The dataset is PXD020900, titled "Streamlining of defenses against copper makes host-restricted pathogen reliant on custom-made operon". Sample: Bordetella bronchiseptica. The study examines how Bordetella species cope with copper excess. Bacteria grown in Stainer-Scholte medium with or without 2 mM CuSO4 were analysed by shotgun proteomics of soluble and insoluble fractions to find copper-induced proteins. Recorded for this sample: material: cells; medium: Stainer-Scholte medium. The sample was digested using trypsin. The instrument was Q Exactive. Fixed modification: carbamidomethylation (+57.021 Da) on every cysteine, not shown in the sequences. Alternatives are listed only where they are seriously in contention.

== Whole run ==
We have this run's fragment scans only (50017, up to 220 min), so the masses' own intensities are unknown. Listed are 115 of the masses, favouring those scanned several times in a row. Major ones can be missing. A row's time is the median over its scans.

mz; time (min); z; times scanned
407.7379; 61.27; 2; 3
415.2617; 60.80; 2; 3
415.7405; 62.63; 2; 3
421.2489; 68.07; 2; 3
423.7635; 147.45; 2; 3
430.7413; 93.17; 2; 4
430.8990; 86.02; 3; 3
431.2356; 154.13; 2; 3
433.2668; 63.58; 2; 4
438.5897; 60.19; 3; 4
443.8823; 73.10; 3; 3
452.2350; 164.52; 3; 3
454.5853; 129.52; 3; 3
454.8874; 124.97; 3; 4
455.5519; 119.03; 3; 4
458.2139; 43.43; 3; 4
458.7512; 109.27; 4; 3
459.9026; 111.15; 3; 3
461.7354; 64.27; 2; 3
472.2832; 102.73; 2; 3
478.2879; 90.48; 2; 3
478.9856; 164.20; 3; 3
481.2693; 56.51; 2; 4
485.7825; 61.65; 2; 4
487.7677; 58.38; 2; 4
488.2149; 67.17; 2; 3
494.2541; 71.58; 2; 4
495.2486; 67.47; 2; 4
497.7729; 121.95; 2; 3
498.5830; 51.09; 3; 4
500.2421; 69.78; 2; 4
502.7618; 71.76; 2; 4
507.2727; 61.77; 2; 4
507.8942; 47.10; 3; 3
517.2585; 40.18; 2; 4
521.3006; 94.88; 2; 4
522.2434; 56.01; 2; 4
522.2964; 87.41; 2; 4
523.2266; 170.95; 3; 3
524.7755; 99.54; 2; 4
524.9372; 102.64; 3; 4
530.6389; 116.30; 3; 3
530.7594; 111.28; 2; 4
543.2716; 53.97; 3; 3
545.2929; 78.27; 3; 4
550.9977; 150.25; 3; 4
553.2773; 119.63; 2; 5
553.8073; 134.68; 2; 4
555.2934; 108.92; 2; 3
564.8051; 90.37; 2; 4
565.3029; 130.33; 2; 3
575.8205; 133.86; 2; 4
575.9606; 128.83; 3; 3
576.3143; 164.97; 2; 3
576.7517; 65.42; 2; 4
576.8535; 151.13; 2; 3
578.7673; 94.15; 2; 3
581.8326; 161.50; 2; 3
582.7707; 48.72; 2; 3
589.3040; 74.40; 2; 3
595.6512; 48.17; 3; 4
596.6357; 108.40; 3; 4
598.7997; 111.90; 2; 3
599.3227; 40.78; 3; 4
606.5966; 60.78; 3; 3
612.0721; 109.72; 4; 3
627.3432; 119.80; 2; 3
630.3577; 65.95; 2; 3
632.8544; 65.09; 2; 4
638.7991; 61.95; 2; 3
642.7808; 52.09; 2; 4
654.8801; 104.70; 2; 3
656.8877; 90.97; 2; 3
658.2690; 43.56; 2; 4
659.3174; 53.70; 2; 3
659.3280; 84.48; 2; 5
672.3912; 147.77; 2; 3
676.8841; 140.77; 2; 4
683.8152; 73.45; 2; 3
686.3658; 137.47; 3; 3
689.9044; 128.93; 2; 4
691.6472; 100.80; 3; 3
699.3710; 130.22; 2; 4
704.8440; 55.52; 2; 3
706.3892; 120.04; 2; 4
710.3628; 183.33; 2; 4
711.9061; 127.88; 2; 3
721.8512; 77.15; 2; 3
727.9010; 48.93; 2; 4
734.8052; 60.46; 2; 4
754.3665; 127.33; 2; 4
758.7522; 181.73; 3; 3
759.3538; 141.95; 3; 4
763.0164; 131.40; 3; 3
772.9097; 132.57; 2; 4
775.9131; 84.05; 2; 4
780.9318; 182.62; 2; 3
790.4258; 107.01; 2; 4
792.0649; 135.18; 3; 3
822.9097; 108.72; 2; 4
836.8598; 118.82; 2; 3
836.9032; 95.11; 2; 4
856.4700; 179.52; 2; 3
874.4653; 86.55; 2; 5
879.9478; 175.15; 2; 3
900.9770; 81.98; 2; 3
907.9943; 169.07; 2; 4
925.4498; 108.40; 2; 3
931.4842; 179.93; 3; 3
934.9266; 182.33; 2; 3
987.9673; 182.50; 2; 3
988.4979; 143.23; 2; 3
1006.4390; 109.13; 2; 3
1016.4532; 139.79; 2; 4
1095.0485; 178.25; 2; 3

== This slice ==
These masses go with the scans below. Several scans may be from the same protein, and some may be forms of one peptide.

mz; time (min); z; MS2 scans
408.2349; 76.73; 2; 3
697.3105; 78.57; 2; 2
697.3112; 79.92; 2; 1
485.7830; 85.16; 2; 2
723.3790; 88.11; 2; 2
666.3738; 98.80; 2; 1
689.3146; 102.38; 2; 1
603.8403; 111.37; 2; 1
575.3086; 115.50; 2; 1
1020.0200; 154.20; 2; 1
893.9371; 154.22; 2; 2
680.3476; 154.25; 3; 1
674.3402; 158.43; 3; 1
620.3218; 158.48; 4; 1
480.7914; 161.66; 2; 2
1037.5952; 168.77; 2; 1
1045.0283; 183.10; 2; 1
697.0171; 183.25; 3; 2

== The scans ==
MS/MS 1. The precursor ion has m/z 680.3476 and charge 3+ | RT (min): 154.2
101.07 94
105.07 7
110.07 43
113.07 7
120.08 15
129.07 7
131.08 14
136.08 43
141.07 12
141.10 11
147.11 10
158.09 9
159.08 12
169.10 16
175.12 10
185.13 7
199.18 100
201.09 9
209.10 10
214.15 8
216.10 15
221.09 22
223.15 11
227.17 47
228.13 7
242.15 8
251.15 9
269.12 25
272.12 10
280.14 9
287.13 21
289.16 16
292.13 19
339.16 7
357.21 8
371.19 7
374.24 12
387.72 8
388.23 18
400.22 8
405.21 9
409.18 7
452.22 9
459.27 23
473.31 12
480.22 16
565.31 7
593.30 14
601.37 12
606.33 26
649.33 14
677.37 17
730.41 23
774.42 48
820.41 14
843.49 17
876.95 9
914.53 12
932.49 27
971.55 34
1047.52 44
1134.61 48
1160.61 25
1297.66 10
Labelled peaks:
175.12,y1
289.16,y3
388.23,y4
459.27,y5
606.33,y6
677.37,y7
774.42,y8
387.72,y8++
932.49,y10
1047.52,y11
1160.61,y12
1297.66,y13
649.33,y13++
820.41,y17++
876.95,y18++
159.08,b2
287.13,b3
400.22,b4
158.09,y1-NH3
141.07,b2-H2O
269.12,b3-H2O
131.08,a2
228.13,int(AVG)
272.12,int(AEA)
280.14,int(AAH)
409.18,int(EAAH)
101.07,imm(Q)
110.07,imm(H)
120.08,imm(F)
Top candidate: ASQLAEAAHIDGTPAFAVGGR - high
Protein: Thiol:disulfide interchange protein DsbA (dsbA, Q7WDP8)
Likely interfering peptide: IIYGALEQVQVK/2 at m/z 680.89, with y1 147.11, b2 227.17, y3 374.24, y4 473.31, y5 601.37, y6 730.41, y7 843.49, y8 914.53, y9 971.55, y10 1134.61

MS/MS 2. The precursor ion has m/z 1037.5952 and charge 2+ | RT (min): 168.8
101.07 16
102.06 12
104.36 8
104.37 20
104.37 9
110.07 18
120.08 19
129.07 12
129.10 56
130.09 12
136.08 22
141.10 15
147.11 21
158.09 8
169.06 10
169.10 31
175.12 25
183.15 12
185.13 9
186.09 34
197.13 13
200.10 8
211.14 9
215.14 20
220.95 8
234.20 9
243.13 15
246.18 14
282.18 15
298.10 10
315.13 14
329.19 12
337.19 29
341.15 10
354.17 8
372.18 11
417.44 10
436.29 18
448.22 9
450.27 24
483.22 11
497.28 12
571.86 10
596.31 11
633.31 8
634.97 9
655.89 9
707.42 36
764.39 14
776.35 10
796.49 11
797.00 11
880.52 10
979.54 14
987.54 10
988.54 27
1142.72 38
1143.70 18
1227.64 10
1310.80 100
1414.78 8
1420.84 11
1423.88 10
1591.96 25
Labelled peaks:
175.12,y1
329.19,y3
497.28,y5
707.42,y7
1142.72,y11
571.86,y11++
1310.80,y13
655.89,y13++
1423.88,y14
1591.96,y16
796.49,y16++
880.52,y18++
186.09,b2
315.13,b3
483.22,b5
764.39,b8
169.06,b2-NH3
298.10,b3-NH3
158.09,a2
282.18,int(PAL)
337.19,int(PAPA)
436.29,int(PPIK)
450.27,int(PAPAL)
101.07,imm(Q)
102.06,imm(E)
797.00,y16++ iso1
Top candidate: GQEPAPALPAPPIKPLPAPGR - high
Protein: N-acetylmuramoyl-L-alanine amidase AmiC (amiC, A0A0H3LQ59)

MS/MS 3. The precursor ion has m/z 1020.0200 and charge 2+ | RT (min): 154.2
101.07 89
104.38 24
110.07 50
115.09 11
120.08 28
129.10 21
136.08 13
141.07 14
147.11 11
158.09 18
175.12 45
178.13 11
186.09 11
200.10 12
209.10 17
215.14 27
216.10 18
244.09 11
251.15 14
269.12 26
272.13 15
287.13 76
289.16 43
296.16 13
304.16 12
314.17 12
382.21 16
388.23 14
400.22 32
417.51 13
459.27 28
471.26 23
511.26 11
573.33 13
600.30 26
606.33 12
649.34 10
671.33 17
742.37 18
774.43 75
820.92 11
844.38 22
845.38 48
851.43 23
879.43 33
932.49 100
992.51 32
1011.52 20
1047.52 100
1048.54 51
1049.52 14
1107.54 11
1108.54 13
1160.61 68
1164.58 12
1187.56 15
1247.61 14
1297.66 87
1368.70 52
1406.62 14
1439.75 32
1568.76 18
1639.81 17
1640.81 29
The same neutral mass as scan 1, in a different charge state and at about the same time. The peaks in common include scan 1's y5, y6, y8, y10, y11, y12, y13 and y13++.
Labelled peaks:
175.12,y1
289.16,y3
388.23,y4
459.27,y5
606.33,y6
774.43,y8
932.49,y10
1047.52,y11
1160.61,y12
1297.66,y13
649.34,y13++
1368.70,y14
1439.75,y15
1568.76,y16
1639.81,y17
287.13,b3
400.22,b4
471.26,b5
600.30,b6
671.33,b7
742.37,b8
879.43,b9
992.51,b10
1107.54,b11
1164.58,b12
158.09,y1-NH3
141.07,b2-H2O
269.12,b3-H2O
382.21,b4-H2O
1247.61,b13-H2O
851.43,a9
209.10,int(AH)
216.10,int(SQ)
251.15,int(HI)
296.16,int(LAE-H2O)
314.17,int(LAE)
101.07,imm(Q)
110.07,imm(H)
120.08,imm(F)
1108.54,b11 iso1
1640.81,y17 iso1
Top candidate: ASQLAEAAHIDGTPAFAVGGR - high
Protein: Thiol:disulfide interchange protein DsbA (dsbA, Q7WDP8)

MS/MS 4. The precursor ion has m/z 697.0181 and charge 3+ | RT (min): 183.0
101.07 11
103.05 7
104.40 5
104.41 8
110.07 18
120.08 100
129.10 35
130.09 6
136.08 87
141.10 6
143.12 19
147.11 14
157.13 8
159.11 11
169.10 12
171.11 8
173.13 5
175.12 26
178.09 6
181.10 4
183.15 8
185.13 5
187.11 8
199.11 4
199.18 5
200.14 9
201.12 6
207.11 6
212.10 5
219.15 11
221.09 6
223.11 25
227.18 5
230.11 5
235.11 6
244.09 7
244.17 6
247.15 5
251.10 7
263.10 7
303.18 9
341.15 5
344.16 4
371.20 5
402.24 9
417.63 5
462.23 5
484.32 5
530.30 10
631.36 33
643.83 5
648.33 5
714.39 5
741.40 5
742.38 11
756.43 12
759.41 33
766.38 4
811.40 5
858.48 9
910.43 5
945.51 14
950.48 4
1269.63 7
Labelled peaks:
175.12,y1
303.18,y2
402.24,y3
530.30,y4
631.36,y5
759.41,y6
858.48,y7
945.51,y8
200.14,b2
462.23,b4
648.33,b6
910.43,b8
741.40,y6-H2O
742.38,y6-NH3
371.20,y6-H2O++
223.11,b4-NH3++
159.11,int(SV-CO)
169.10,int(SV-H2O)
187.11,int(SV)
207.11,int(SF-CO)
212.10,int(QT-H2O)
219.15,int(VF-CO)
230.11,int(QT)
235.11,int(SF)
247.15,int(VF)
263.10,int(FD)
101.07,imm(Q)
120.08,imm(F)
Top candidate: AKFDSVFDSFSVQTQVQR - high
Protein: Thiol:disulfide interchange protein DsbA (dsbA, Q7WDP8)

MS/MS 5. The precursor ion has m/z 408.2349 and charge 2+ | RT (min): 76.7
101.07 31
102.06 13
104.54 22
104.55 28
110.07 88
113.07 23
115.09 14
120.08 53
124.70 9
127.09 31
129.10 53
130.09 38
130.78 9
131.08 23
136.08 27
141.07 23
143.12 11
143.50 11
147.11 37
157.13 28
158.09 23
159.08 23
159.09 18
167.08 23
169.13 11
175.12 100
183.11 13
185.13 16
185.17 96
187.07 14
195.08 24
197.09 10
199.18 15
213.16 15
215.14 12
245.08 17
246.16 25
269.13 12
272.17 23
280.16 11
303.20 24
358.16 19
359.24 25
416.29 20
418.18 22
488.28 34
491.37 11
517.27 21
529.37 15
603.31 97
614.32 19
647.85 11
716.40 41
Labelled peaks:
175.12,y1
246.16,y2
359.24,y3
488.28,y4
603.31,y5
716.40,y6
213.16,b2
158.09,y1-NH3
185.17,a2
358.16,int(LDE)
102.06,imm(E)
Top candidate: VLDEIAR - fairly high
Protein: N-acetylmuramoyl-L-alanine amidase AmiC (amiC, A0A0H3LQ59)

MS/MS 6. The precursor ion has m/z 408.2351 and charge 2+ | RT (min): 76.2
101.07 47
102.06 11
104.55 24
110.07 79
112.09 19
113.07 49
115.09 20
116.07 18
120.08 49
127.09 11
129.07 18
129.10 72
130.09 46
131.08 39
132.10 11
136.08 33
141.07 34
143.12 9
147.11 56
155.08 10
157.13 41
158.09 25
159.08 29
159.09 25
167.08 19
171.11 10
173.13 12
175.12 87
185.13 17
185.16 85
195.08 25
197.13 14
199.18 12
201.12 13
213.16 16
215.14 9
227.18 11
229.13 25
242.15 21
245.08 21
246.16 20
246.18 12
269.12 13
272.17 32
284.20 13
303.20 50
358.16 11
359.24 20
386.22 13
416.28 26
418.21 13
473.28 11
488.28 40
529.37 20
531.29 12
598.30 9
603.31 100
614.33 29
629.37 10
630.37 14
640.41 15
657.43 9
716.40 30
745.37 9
Same precursor as scan 5. Recurring here: scan 5's b2, y1, y2, y3, y4, y5 and y6.
Labelled peaks:
175.12,y1
246.16,y2
359.24,y3
488.28,y4
603.31,y5
716.40,y6
213.16,b2
158.09,y1-NH3
229.13,y2-NH3
185.16,a2
358.16,int(LDE)
102.06,imm(E)
112.09,imm(R-NH3)
Top candidate: VLDEIAR - fairly high
Protein: N-acetylmuramoyl-L-alanine amidase AmiC (amiC, A0A0H3LQ59)
Likely interfering peptide: GTQLLGVK/2 at m/z 408.25, with y1 147.11, b2 159.08, y3 303.20, y4 416.28, y5 529.37, y6 657.43

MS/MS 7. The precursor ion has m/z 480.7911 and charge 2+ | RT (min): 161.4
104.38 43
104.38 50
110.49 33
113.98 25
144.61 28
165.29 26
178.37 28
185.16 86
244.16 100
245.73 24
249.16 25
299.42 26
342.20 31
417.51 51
Labelled peaks:
244.16,y2
185.16,a2
342.20,int(LDL)
Top candidate: LVLDLYPK - low
Protein: N-acetylmuramoyl-L-alanine amidase AmiC (amiC, A0A0H3LQ59), if the peptide is right

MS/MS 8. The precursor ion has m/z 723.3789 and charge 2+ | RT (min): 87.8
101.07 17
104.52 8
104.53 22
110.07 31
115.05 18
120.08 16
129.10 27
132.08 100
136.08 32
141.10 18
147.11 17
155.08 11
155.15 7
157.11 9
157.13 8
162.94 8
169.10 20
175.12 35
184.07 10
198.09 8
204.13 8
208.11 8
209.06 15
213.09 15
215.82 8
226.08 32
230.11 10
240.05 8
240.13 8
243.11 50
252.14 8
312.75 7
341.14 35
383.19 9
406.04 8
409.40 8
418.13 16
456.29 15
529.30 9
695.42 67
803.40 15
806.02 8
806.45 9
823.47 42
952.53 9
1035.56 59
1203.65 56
Labelled peaks:
175.12,y1
456.29,y4
695.42,y7
1035.56,y10
1203.65,y12
243.11,b2
157.11,y1-H2O
806.45,y8-NH3
226.08,b2-NH3
240.13,int(PAA)
341.14,int(PDQ)
101.07,imm(Q)
Top candidate: NQPAPDQPAAPLAR - fairly high
Protein: N-acetylmuramoyl-L-alanine amidase AmiC (amiC, A0A0H3LQ59)

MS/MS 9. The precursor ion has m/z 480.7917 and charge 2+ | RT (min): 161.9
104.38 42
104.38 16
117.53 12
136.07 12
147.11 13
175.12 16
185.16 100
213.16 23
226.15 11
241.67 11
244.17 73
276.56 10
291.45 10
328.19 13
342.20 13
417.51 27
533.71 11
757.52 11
Labelled peaks:
147.11,y1
244.17,y2
213.16,b2
226.15,y2-H2O
185.16,a2
328.19,int(VLD)
342.20,int(LDL)
136.07,imm(Y)
Top candidate: LVLDLYPK - fairly high
Protein: N-acetylmuramoyl-L-alanine amidase AmiC (amiC, A0A0H3LQ59)

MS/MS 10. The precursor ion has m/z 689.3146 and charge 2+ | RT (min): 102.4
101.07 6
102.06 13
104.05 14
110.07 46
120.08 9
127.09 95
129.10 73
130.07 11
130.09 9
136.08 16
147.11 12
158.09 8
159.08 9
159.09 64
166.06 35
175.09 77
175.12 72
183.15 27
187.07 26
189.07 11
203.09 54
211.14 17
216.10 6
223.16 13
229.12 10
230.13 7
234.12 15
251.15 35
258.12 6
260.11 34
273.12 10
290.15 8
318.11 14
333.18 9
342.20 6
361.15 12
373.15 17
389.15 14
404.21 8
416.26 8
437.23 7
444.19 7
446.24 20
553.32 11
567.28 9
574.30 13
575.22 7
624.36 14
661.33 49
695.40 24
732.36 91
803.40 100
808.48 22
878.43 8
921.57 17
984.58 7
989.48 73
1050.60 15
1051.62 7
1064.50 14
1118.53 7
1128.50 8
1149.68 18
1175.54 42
Labelled peaks:
175.12,y1
290.15,y2
446.24,y4
574.30,y5
661.33,y6
732.36,y7
803.40,y8
989.48,y9
1118.53,y10
1175.54,y11
203.09,b2
260.11,b3
389.15,b4
575.22,b5
158.09,y1-NH3
273.12,y2-NH3
175.09,a2
361.15,a4
159.08,int(AS)
187.07,int(GE)
189.07,int(MG)
216.10,int(SQ)
230.13,int(WA-CO)
258.12,int(WA)
318.11,int(MGE)
373.15,int(GEW)
444.19,int(GEWA)
101.07,imm(Q)
102.06,imm(E)
104.05,imm(M)
159.09,imm(W)
Top candidate: AMGEWAASQGVDR - high
Protein: Thiol:disulfide interchange protein DsbA (dsbA, Q7WDP8)
Likely interfering peptide: IHWM(ox)EVYAGEK/2 at m/z 689.83, with y1 147.11, b2 251.15, y3 333.18, y4 404.21, y5 567.28, y9 1128.50

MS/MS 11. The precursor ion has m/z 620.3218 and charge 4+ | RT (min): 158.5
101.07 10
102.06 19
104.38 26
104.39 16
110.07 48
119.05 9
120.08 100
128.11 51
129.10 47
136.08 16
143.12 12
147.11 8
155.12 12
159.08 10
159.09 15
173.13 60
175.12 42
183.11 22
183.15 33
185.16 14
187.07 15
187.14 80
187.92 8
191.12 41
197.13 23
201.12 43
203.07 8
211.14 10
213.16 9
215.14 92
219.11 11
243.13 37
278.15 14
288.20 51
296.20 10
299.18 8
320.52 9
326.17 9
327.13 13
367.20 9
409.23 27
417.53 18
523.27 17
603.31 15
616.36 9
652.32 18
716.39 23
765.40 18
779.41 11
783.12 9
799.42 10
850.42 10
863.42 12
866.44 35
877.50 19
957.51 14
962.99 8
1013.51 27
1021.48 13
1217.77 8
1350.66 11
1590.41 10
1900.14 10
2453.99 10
Labelled peaks:
175.12,y1
409.23,y3
523.27,y4
652.32,y5
765.40,y6
866.44,y7
1013.51,y8
1350.66,y11
603.31,y15+++
201.12,b2
183.11,b2-H2O
296.20,b3-H2O
173.13,a2
102.06,imm(E)
110.07,imm(H)
120.08,imm(F)
Top candidate: VTLELDSELKAEHFTLENPHR - high
Protein: N-acetylmuramoyl-L-alanine amidase AmiC (amiC, A0A0H3LQ59)

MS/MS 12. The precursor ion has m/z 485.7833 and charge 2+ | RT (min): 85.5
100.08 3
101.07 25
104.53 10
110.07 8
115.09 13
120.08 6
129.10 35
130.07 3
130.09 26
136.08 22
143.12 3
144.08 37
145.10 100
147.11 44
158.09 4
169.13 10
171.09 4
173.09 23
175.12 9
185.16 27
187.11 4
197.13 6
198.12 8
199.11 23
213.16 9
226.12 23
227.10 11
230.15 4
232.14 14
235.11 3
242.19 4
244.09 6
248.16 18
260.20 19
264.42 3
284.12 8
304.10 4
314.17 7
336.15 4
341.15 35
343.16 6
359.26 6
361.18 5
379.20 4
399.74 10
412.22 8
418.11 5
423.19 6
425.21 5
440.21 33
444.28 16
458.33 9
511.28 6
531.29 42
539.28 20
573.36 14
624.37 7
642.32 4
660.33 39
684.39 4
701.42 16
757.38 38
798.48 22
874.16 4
Labelled peaks:
147.11,y1
260.20,y2
359.26,y3
458.33,y4
573.36,y5
701.42,y6
798.48,y7
399.74,y7++
173.09,b2
129.10,y1-H2O
130.09,y1-NH3
242.19,y2-H2O
684.39,y6-NH3
145.10,a2
314.17,int(DVV)
341.15,int(PQD)
343.16,int(QDV)
440.21,int(PQDV)
539.28,int(PQDVV)
101.07,imm(Q)
Top candidate: TAPQDVVLK - high
Protein: Thiol:disulfide interchange protein DsbA (dsbA, Q7WDP8)
Likely interfering peptide: LVPEGIEGR/2 at m/z 485.27, with y1 175.12, b2 213.16, y2 232.14, y3 361.18, y5 531.29, y6 660.33, y7 757.38

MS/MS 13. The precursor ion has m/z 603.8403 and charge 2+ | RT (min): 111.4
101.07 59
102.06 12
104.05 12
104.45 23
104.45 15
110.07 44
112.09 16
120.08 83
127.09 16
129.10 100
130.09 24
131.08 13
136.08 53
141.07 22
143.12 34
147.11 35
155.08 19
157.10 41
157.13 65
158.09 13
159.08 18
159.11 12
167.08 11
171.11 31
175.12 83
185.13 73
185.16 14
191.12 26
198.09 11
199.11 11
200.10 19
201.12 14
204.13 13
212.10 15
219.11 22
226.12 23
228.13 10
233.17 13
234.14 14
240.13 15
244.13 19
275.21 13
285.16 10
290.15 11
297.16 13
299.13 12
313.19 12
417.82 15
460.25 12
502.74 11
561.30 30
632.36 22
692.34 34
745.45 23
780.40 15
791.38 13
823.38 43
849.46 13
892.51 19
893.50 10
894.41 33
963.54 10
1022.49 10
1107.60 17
Labelled peaks:
147.11,y1
275.21,y2
632.36,y5
745.45,y6
892.51,y7
963.54,y8
1107.60,y10
157.10,b2
244.13,b3
130.09,y1-NH3
226.12,b3-H2O
297.16,b4-H2O
129.10,a2
102.06,imm(E)
120.08,imm(F)
Top candidate: VGSAFLDEIKK - high
Protein: N-acetylmuramoyl-L-alanine amidase AmiC (amiC, A0A0H3LQ59)

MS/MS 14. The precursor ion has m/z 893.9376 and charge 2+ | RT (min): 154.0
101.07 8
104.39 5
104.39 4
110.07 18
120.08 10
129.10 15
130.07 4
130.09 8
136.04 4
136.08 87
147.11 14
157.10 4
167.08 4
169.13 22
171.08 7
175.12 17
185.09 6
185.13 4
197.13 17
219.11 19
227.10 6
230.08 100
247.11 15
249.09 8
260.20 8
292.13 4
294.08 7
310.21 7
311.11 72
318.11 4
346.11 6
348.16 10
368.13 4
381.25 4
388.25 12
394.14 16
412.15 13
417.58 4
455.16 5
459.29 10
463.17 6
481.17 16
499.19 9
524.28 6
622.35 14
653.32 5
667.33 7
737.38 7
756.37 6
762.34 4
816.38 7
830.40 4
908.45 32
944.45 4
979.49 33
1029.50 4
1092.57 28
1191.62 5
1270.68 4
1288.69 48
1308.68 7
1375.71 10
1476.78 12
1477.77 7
Labelled peaks:
147.11,y1
260.20,y2
388.25,y4
459.29,y5
622.35,y6
737.38,y7
908.45,y9
979.49,y10
1092.57,y11
1191.62,y12
1288.69,y13
1375.71,y14
1476.78,y15
311.11,b2
412.15,b3
499.19,b4
129.10,y1-H2O
130.09,y1-NH3
1270.68,y13-H2O
247.11,b2-CH4SO
348.16,b3-CH4SO
394.14,b3-H2O
481.17,b4-H2O
157.10,int(SP-CO)
167.08,int(SP-H2O)
169.13,int(PV-CO)
185.09,int(SP)
185.13,int(LA)
197.13,int(PV)
249.09,int(M(ox)T)
292.13,int(YAG)
310.21,int(PVL)
381.25,int(PVLA)
136.08,imm(Y)
Top candidate: YM(ox)TSPVLAGNDYAGALK - high
Protein: Thiol:disulfide interchange protein DsbA (dsbA, Q7WDP8)

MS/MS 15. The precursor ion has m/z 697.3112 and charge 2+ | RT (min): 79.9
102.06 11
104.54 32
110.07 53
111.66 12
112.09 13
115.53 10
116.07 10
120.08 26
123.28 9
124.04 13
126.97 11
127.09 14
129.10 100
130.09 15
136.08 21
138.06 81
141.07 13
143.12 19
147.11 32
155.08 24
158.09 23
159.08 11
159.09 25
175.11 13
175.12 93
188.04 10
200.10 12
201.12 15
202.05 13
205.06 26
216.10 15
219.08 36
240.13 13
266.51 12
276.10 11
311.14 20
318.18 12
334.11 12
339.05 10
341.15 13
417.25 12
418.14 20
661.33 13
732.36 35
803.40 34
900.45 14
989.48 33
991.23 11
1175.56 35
Compared with scan 10, this peptide measures about 15.99 Da heavier. Recurring here: that scan's y1, y6, y7, y8 and y9. Moved by the same mass: that scan's b2 to 219.08, b3 to 276.10.
Labelled peaks:
175.12,y1
661.33,y6
732.36,y7
803.40,y8
989.48,y9
219.08,b2
276.10,b3
158.09,y1-NH3
155.08,b2-CH4SO
341.15,b4-CH4SO
334.11,int(M(ox)GE)
102.06,imm(E)
112.09,imm(R-NH3)
159.09,imm(W)
Top candidate: AM(ox)GEWAASQGVDR - high
Protein: Thiol:disulfide interchange protein DsbA (dsbA, Q7WDP8)

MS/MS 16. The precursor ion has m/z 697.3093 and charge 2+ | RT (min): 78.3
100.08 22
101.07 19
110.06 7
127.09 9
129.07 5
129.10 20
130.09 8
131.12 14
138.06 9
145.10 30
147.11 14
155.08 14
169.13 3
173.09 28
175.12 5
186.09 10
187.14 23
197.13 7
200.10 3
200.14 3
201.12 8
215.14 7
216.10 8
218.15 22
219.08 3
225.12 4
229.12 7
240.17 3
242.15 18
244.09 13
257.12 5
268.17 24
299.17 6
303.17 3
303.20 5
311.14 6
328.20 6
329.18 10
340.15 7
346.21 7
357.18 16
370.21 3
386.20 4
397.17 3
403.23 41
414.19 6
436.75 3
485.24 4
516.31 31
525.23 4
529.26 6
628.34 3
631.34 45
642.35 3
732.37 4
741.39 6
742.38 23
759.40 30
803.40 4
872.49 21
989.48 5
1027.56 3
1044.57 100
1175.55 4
Same precursor as scan 15, but 2 min earlier. Shared peaks include scan 15's b2, y1, y7, y8 and y9.
Labelled peaks:
175.12,y1
732.37,y7
803.40,y8
989.48,y9
1175.55,y11
219.08,b2
155.08,b2-CH4SO
101.07,imm(Q)
Top candidate: AM(ox)GEWAASQGVDR - fairly high
Protein: Thiol:disulfide interchange protein DsbA (dsbA, Q7WDP8)

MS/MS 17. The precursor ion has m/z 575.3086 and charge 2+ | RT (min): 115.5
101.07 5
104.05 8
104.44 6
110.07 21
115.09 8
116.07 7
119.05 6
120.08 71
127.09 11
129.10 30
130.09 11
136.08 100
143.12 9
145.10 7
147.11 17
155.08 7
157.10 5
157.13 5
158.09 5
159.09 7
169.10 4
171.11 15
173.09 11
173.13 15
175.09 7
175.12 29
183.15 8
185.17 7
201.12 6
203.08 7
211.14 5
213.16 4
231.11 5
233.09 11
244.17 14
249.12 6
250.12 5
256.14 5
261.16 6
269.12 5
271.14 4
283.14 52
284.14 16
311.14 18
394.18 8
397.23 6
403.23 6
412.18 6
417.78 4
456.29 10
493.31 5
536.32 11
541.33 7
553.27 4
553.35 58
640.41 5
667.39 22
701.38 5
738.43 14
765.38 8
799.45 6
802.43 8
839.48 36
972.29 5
Labelled peaks:
175.12,y1
456.29,y4
553.35,y5
667.39,y6
738.43,y7
839.48,y8
311.14,b2
412.18,b3
158.09,y1-NH3
536.32,y5-NH3
394.18,b3-H2O
283.14,a2
145.10,int(TA-CO)
155.08,int(TA-H2O)
173.09,int(TA)
183.15,int(PL-CO)
211.14,int(PL)
231.11,int(FT-H2O)
249.12,int(FT)
120.08,imm(F)
136.08,imm(Y)
Top candidate: YFTANPPLAR - high
Protein: N-acetylmuramoyl-L-alanine amidase AmiC (amiC, A0A0H3LQ59)

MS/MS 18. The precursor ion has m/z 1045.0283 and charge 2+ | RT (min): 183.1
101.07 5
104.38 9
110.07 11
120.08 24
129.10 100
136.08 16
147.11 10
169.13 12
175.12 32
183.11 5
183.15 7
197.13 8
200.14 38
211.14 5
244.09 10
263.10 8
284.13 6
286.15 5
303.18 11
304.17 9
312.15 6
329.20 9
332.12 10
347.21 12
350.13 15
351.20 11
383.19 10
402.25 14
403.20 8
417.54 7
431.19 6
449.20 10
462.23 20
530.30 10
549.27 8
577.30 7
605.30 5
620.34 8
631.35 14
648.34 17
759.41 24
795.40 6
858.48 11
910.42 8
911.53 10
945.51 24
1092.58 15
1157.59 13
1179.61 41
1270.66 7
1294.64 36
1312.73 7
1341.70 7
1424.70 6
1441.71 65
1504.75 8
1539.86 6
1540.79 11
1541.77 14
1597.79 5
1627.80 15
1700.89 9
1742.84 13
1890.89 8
Same neutral mass as scan 4, in a different charge state and at about the same time. Recurring here: that scan's y1, y2, y3, y4, y5, y6, y7 and y8.
Labelled peaks:
175.12,y1
303.18,y2
402.25,y3
530.30,y4
631.35,y5
759.41,y6
858.48,y7
945.51,y8
1092.58,y9
1179.61,y10
1294.64,y11
1441.71,y12
1540.79,y13
1627.80,y14
1742.84,y15
200.14,b2
347.21,b3
462.23,b4
549.27,b5
648.34,b6
795.40,b7
910.42,b8
286.15,y2-NH3
183.11,b2-NH3
329.20,b3-H2O
620.34,a6
263.10,int(FD)
332.12,int(FDS-H2O)
350.13,int(FDS)
449.20,int(FDSV)
101.07,imm(Q)
120.08,imm(F)
Top candidate: AKFDSVFDSFSVQTQVQR - fairly high
Protein: Thiol:disulfide interchange protein DsbA (dsbA, Q7WDP8)

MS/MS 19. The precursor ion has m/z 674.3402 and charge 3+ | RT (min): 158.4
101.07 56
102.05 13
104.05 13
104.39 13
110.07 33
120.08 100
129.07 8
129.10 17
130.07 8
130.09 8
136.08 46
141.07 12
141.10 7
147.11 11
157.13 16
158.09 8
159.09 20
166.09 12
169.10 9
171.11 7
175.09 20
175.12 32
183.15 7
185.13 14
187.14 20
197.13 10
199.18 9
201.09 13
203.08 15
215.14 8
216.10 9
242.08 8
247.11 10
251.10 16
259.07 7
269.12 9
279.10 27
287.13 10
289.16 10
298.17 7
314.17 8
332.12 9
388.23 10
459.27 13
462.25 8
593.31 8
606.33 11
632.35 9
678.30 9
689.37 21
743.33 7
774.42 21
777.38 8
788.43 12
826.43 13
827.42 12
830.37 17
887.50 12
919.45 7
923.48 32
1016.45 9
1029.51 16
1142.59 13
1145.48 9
Labelled peaks:
175.12,y1
289.16,y3
388.23,y4
459.27,y5
606.33,y6
774.42,y8
1029.51,y11
1142.59,y12
287.13,b3
158.09,y1-NH3
141.07,b2-H2O
269.12,b3-H2O
314.17,int(LAE)
101.07,imm(Q)
102.05,imm(E)
110.07,imm(H)
120.08,imm(F)
Top candidate: ASQLAEAAHID(-h2o)GTPAFAVGGR - very low
Protein: Thiol:disulfide interchange protein DsbA (dsbA, Q7WDP8), if the peptide is right

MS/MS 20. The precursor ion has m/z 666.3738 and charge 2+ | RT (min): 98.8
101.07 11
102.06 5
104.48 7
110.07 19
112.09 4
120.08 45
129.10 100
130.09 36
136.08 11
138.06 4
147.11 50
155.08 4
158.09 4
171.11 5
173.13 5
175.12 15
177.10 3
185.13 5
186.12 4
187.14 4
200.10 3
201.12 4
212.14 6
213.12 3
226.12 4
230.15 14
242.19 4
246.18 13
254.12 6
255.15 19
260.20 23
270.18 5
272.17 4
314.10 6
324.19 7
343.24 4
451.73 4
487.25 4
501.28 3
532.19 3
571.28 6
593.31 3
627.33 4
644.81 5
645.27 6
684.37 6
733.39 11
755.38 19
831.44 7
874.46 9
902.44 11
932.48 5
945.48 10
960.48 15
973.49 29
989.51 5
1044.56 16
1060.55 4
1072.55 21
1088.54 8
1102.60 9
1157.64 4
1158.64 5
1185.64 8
Labelled peaks:
147.11,y1
260.20,y2
627.33,b5
755.38,b7
902.44,b8
451.73,b8++
973.49,b9
487.25,b9++
1072.55,b10
1185.64,b11
129.10,y1-H2O
130.09,y1-NH3
242.19,y2-H2O
1044.56,y10-NH3
254.12,b2-NH3
874.46,a8
1157.64,a11
101.07,imm(Q)
102.06,imm(E)
112.09,imm(R-NH3)
120.08,imm(F)
1158.64,a11 iso1
Top candidate: NRVEQAGFAVLK - medium
Protein: N-acetylmuramoyl-L-alanine amidase AmiC (amiC, A0A0H3LQ59), if the peptide is right
Likely interfering peptide: VAREDLFEQVK/2 at m/z 667.36, with b2 171.11, y2 246.18, b5 571.28, b6 684.37, b7 831.44, b8 960.48, b9 1088.54

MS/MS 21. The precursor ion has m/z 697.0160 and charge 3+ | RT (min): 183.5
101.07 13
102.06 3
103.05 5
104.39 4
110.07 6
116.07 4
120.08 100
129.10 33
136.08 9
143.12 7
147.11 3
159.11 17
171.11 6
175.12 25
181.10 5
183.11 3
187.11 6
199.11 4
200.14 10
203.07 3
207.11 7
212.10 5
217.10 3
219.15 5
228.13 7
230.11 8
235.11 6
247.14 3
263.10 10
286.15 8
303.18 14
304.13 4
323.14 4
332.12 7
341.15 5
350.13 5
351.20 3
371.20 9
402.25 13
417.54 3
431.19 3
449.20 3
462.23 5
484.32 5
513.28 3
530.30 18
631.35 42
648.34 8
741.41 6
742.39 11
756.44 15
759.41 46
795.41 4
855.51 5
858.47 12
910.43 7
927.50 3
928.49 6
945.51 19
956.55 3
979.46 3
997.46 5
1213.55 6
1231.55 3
The same precursor as scan 4. Shared peaks include scan 4's y1, y2, y3, y4, y5, y6, y7 and y8.
Labelled peaks:
175.12,y1
303.18,y2
402.25,y3
530.30,y4
631.35,y5
759.41,y6
858.47,y7
945.51,y8
200.14,b2
462.23,b4
648.34,b6
795.41,b7
910.43,b8
997.46,b9
1231.55,b11
286.15,y2-NH3
513.28,y4-NH3
741.41,y6-H2O
742.39,y6-NH3
371.20,y6-H2O++
927.50,y8-H2O
928.49,y8-NH3
183.11,b2-NH3
979.46,b9-H2O
1213.55,b11-H2O
159.11,int(SV-CO)
187.11,int(SV)
203.07,int(DS)
207.11,int(SF-CO)
212.10,int(QT-H2O)
217.10,int(SF-H2O)
219.15,int(VF-CO)
228.13,int(VQ)
230.11,int(QT)
235.11,int(SF)
247.14,int(VF)
263.10,int(FD)
332.12,int(FDS-H2O)
350.13,int(FDS)
449.20,int(FDSV)
101.07,imm(Q)
120.08,imm(F)
Top candidate: AKFDSVFDSFSVQTQVQR - high
Protein: Thiol:disulfide interchange protein DsbA (dsbA, Q7WDP8)

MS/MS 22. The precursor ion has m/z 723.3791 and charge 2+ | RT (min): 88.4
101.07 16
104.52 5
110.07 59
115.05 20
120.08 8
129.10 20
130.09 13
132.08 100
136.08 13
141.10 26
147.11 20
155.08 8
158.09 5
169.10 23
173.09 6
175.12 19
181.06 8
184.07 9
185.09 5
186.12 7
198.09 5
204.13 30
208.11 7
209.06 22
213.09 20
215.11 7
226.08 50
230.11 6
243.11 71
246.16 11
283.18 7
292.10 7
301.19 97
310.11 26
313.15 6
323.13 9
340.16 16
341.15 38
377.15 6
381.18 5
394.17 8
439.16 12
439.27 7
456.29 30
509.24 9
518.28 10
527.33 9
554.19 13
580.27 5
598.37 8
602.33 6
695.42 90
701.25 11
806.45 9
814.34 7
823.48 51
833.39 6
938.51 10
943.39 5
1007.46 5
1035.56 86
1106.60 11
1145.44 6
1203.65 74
The same precursor as scan 8. Shared peaks include that scan's b2, y1, y4, y7, y10 and y12.
Labelled peaks:
175.12,y1
246.16,y2
456.29,y4
527.33,y5
598.37,y6
695.42,y7
823.48,y8
938.51,y9
1035.56,y10
518.28,y10++
1106.60,y11
1203.65,y12
602.33,y12++
243.11,b2
340.16,b3
158.09,y1-NH3
439.27,y4-NH3
806.45,y8-NH3
226.08,b2-NH3
323.13,b3-NH3
394.17,b4-NH3
215.11,a2
141.10,int(PA-CO)
169.10,int(PA)
185.09,int(PD-CO)
213.09,int(PD)
341.15,int(PDQ)
381.18,int(PAPD)
509.24,int(PAPDQ)
580.27,int(PDQPAA)
101.07,imm(Q)
Top candidate: NQPAPDQPAAPLAR - high
Protein: N-acetylmuramoyl-L-alanine amidase AmiC (amiC, A0A0H3LQ59)
Likely interfering peptide: DGHEDFLESDPGK/2 at m/z 723.31, with y1 147.11, y2 204.13, y3 301.19, b3 310.11, b4 439.16, b5 554.19, b6 701.25, b7 814.34, y9 1007.46, b10 1145.44

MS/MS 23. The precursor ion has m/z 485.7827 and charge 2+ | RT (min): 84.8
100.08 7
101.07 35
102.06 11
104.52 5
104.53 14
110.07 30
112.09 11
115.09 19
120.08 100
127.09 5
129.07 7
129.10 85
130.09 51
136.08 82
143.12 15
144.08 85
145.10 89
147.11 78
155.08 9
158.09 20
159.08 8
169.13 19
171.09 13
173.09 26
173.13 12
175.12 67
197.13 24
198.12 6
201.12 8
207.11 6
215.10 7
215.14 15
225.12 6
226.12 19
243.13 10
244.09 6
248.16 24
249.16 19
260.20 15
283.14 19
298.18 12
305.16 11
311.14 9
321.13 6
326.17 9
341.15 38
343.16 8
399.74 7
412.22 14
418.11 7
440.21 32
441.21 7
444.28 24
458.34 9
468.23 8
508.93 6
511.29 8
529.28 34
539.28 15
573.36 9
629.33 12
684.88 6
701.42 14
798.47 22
Same precursor as scan 12. Shared peaks include scan 12's b2, y1, y2, y4, y5, y6, y7 and y7++.
Labelled peaks:
147.11,y1
260.20,y2
458.34,y4
573.36,y5
701.42,y6
798.47,y7
399.74,y7++
173.09,b2
129.10,y1-H2O
130.09,y1-NH3
155.08,b2-H2O
145.10,a2
341.15,int(PQD)
343.16,int(QDV)
440.21,int(PQDV)
539.28,int(PQDVV)
101.07,imm(Q)
Top candidate: TAPQDVVLK - high
Protein: Thiol:disulfide interchange protein DsbA (dsbA, Q7WDP8)

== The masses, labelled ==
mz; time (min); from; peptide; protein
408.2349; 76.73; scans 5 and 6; VLDEIAR; amiC
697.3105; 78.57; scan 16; AM(ox)GEWAASQGVDR; dsbA
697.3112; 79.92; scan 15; AM(ox)GEWAASQGVDR; dsbA
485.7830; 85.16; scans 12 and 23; TAPQDVVLK; dsbA
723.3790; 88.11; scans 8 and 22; NQPAPDQPAAPLAR; amiC
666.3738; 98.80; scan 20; NRVEQAGFAVLK (uncertain); amiC, if the peptide is right
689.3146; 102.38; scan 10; AMGEWAASQGVDR; dsbA
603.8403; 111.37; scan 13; VGSAFLDEIKK; amiC
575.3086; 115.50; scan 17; YFTANPPLAR; amiC
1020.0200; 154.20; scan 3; ASQLAEAAHIDGTPAFAVGGR; dsbA
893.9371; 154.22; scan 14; YM(ox)TSPVLAGNDYAGALK; dsbA
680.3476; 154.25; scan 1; ASQLAEAAHIDGTPAFAVGGR; dsbA
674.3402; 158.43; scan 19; ASQLAEAAHID(-h2o)GTPAFAVGGR (only a guess); dsbA, if the peptide is right
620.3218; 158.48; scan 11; VTLELDSELKAEHFTLENPHR; amiC
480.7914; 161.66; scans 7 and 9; LVLDLYPK; amiC
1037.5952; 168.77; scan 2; GQEPAPALPAPPIKPLPAPGR; amiC
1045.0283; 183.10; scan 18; AKFDSVFDSFSVQTQVQR; dsbA
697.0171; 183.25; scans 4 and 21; AKFDSVFDSFSVQTQVQR; dsbA

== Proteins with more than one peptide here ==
- Scans 1, 3, 4, 10, 12, 14, 15, 16, 18, 21 and 23: 5 peptides of Thiol:disulfide interchange protein DsbA (dsbA, Q7WDP8). These scans cover residues 74-82 and 130-198 of its 209 residues. Scan 19 may belong here too.
- Scans 2, 5, 6, 8, 9, 11, 13, 17 and 22: 7 peptides of N-acetylmuramoyl-L-alanine amidase AmiC (amiC, A0A0H3LQ59). These scans cover residues 12-32, 100-107, 132-173, 329-339 and 400-409 of its 414 residues. Scans 7 and 20 may belong here too.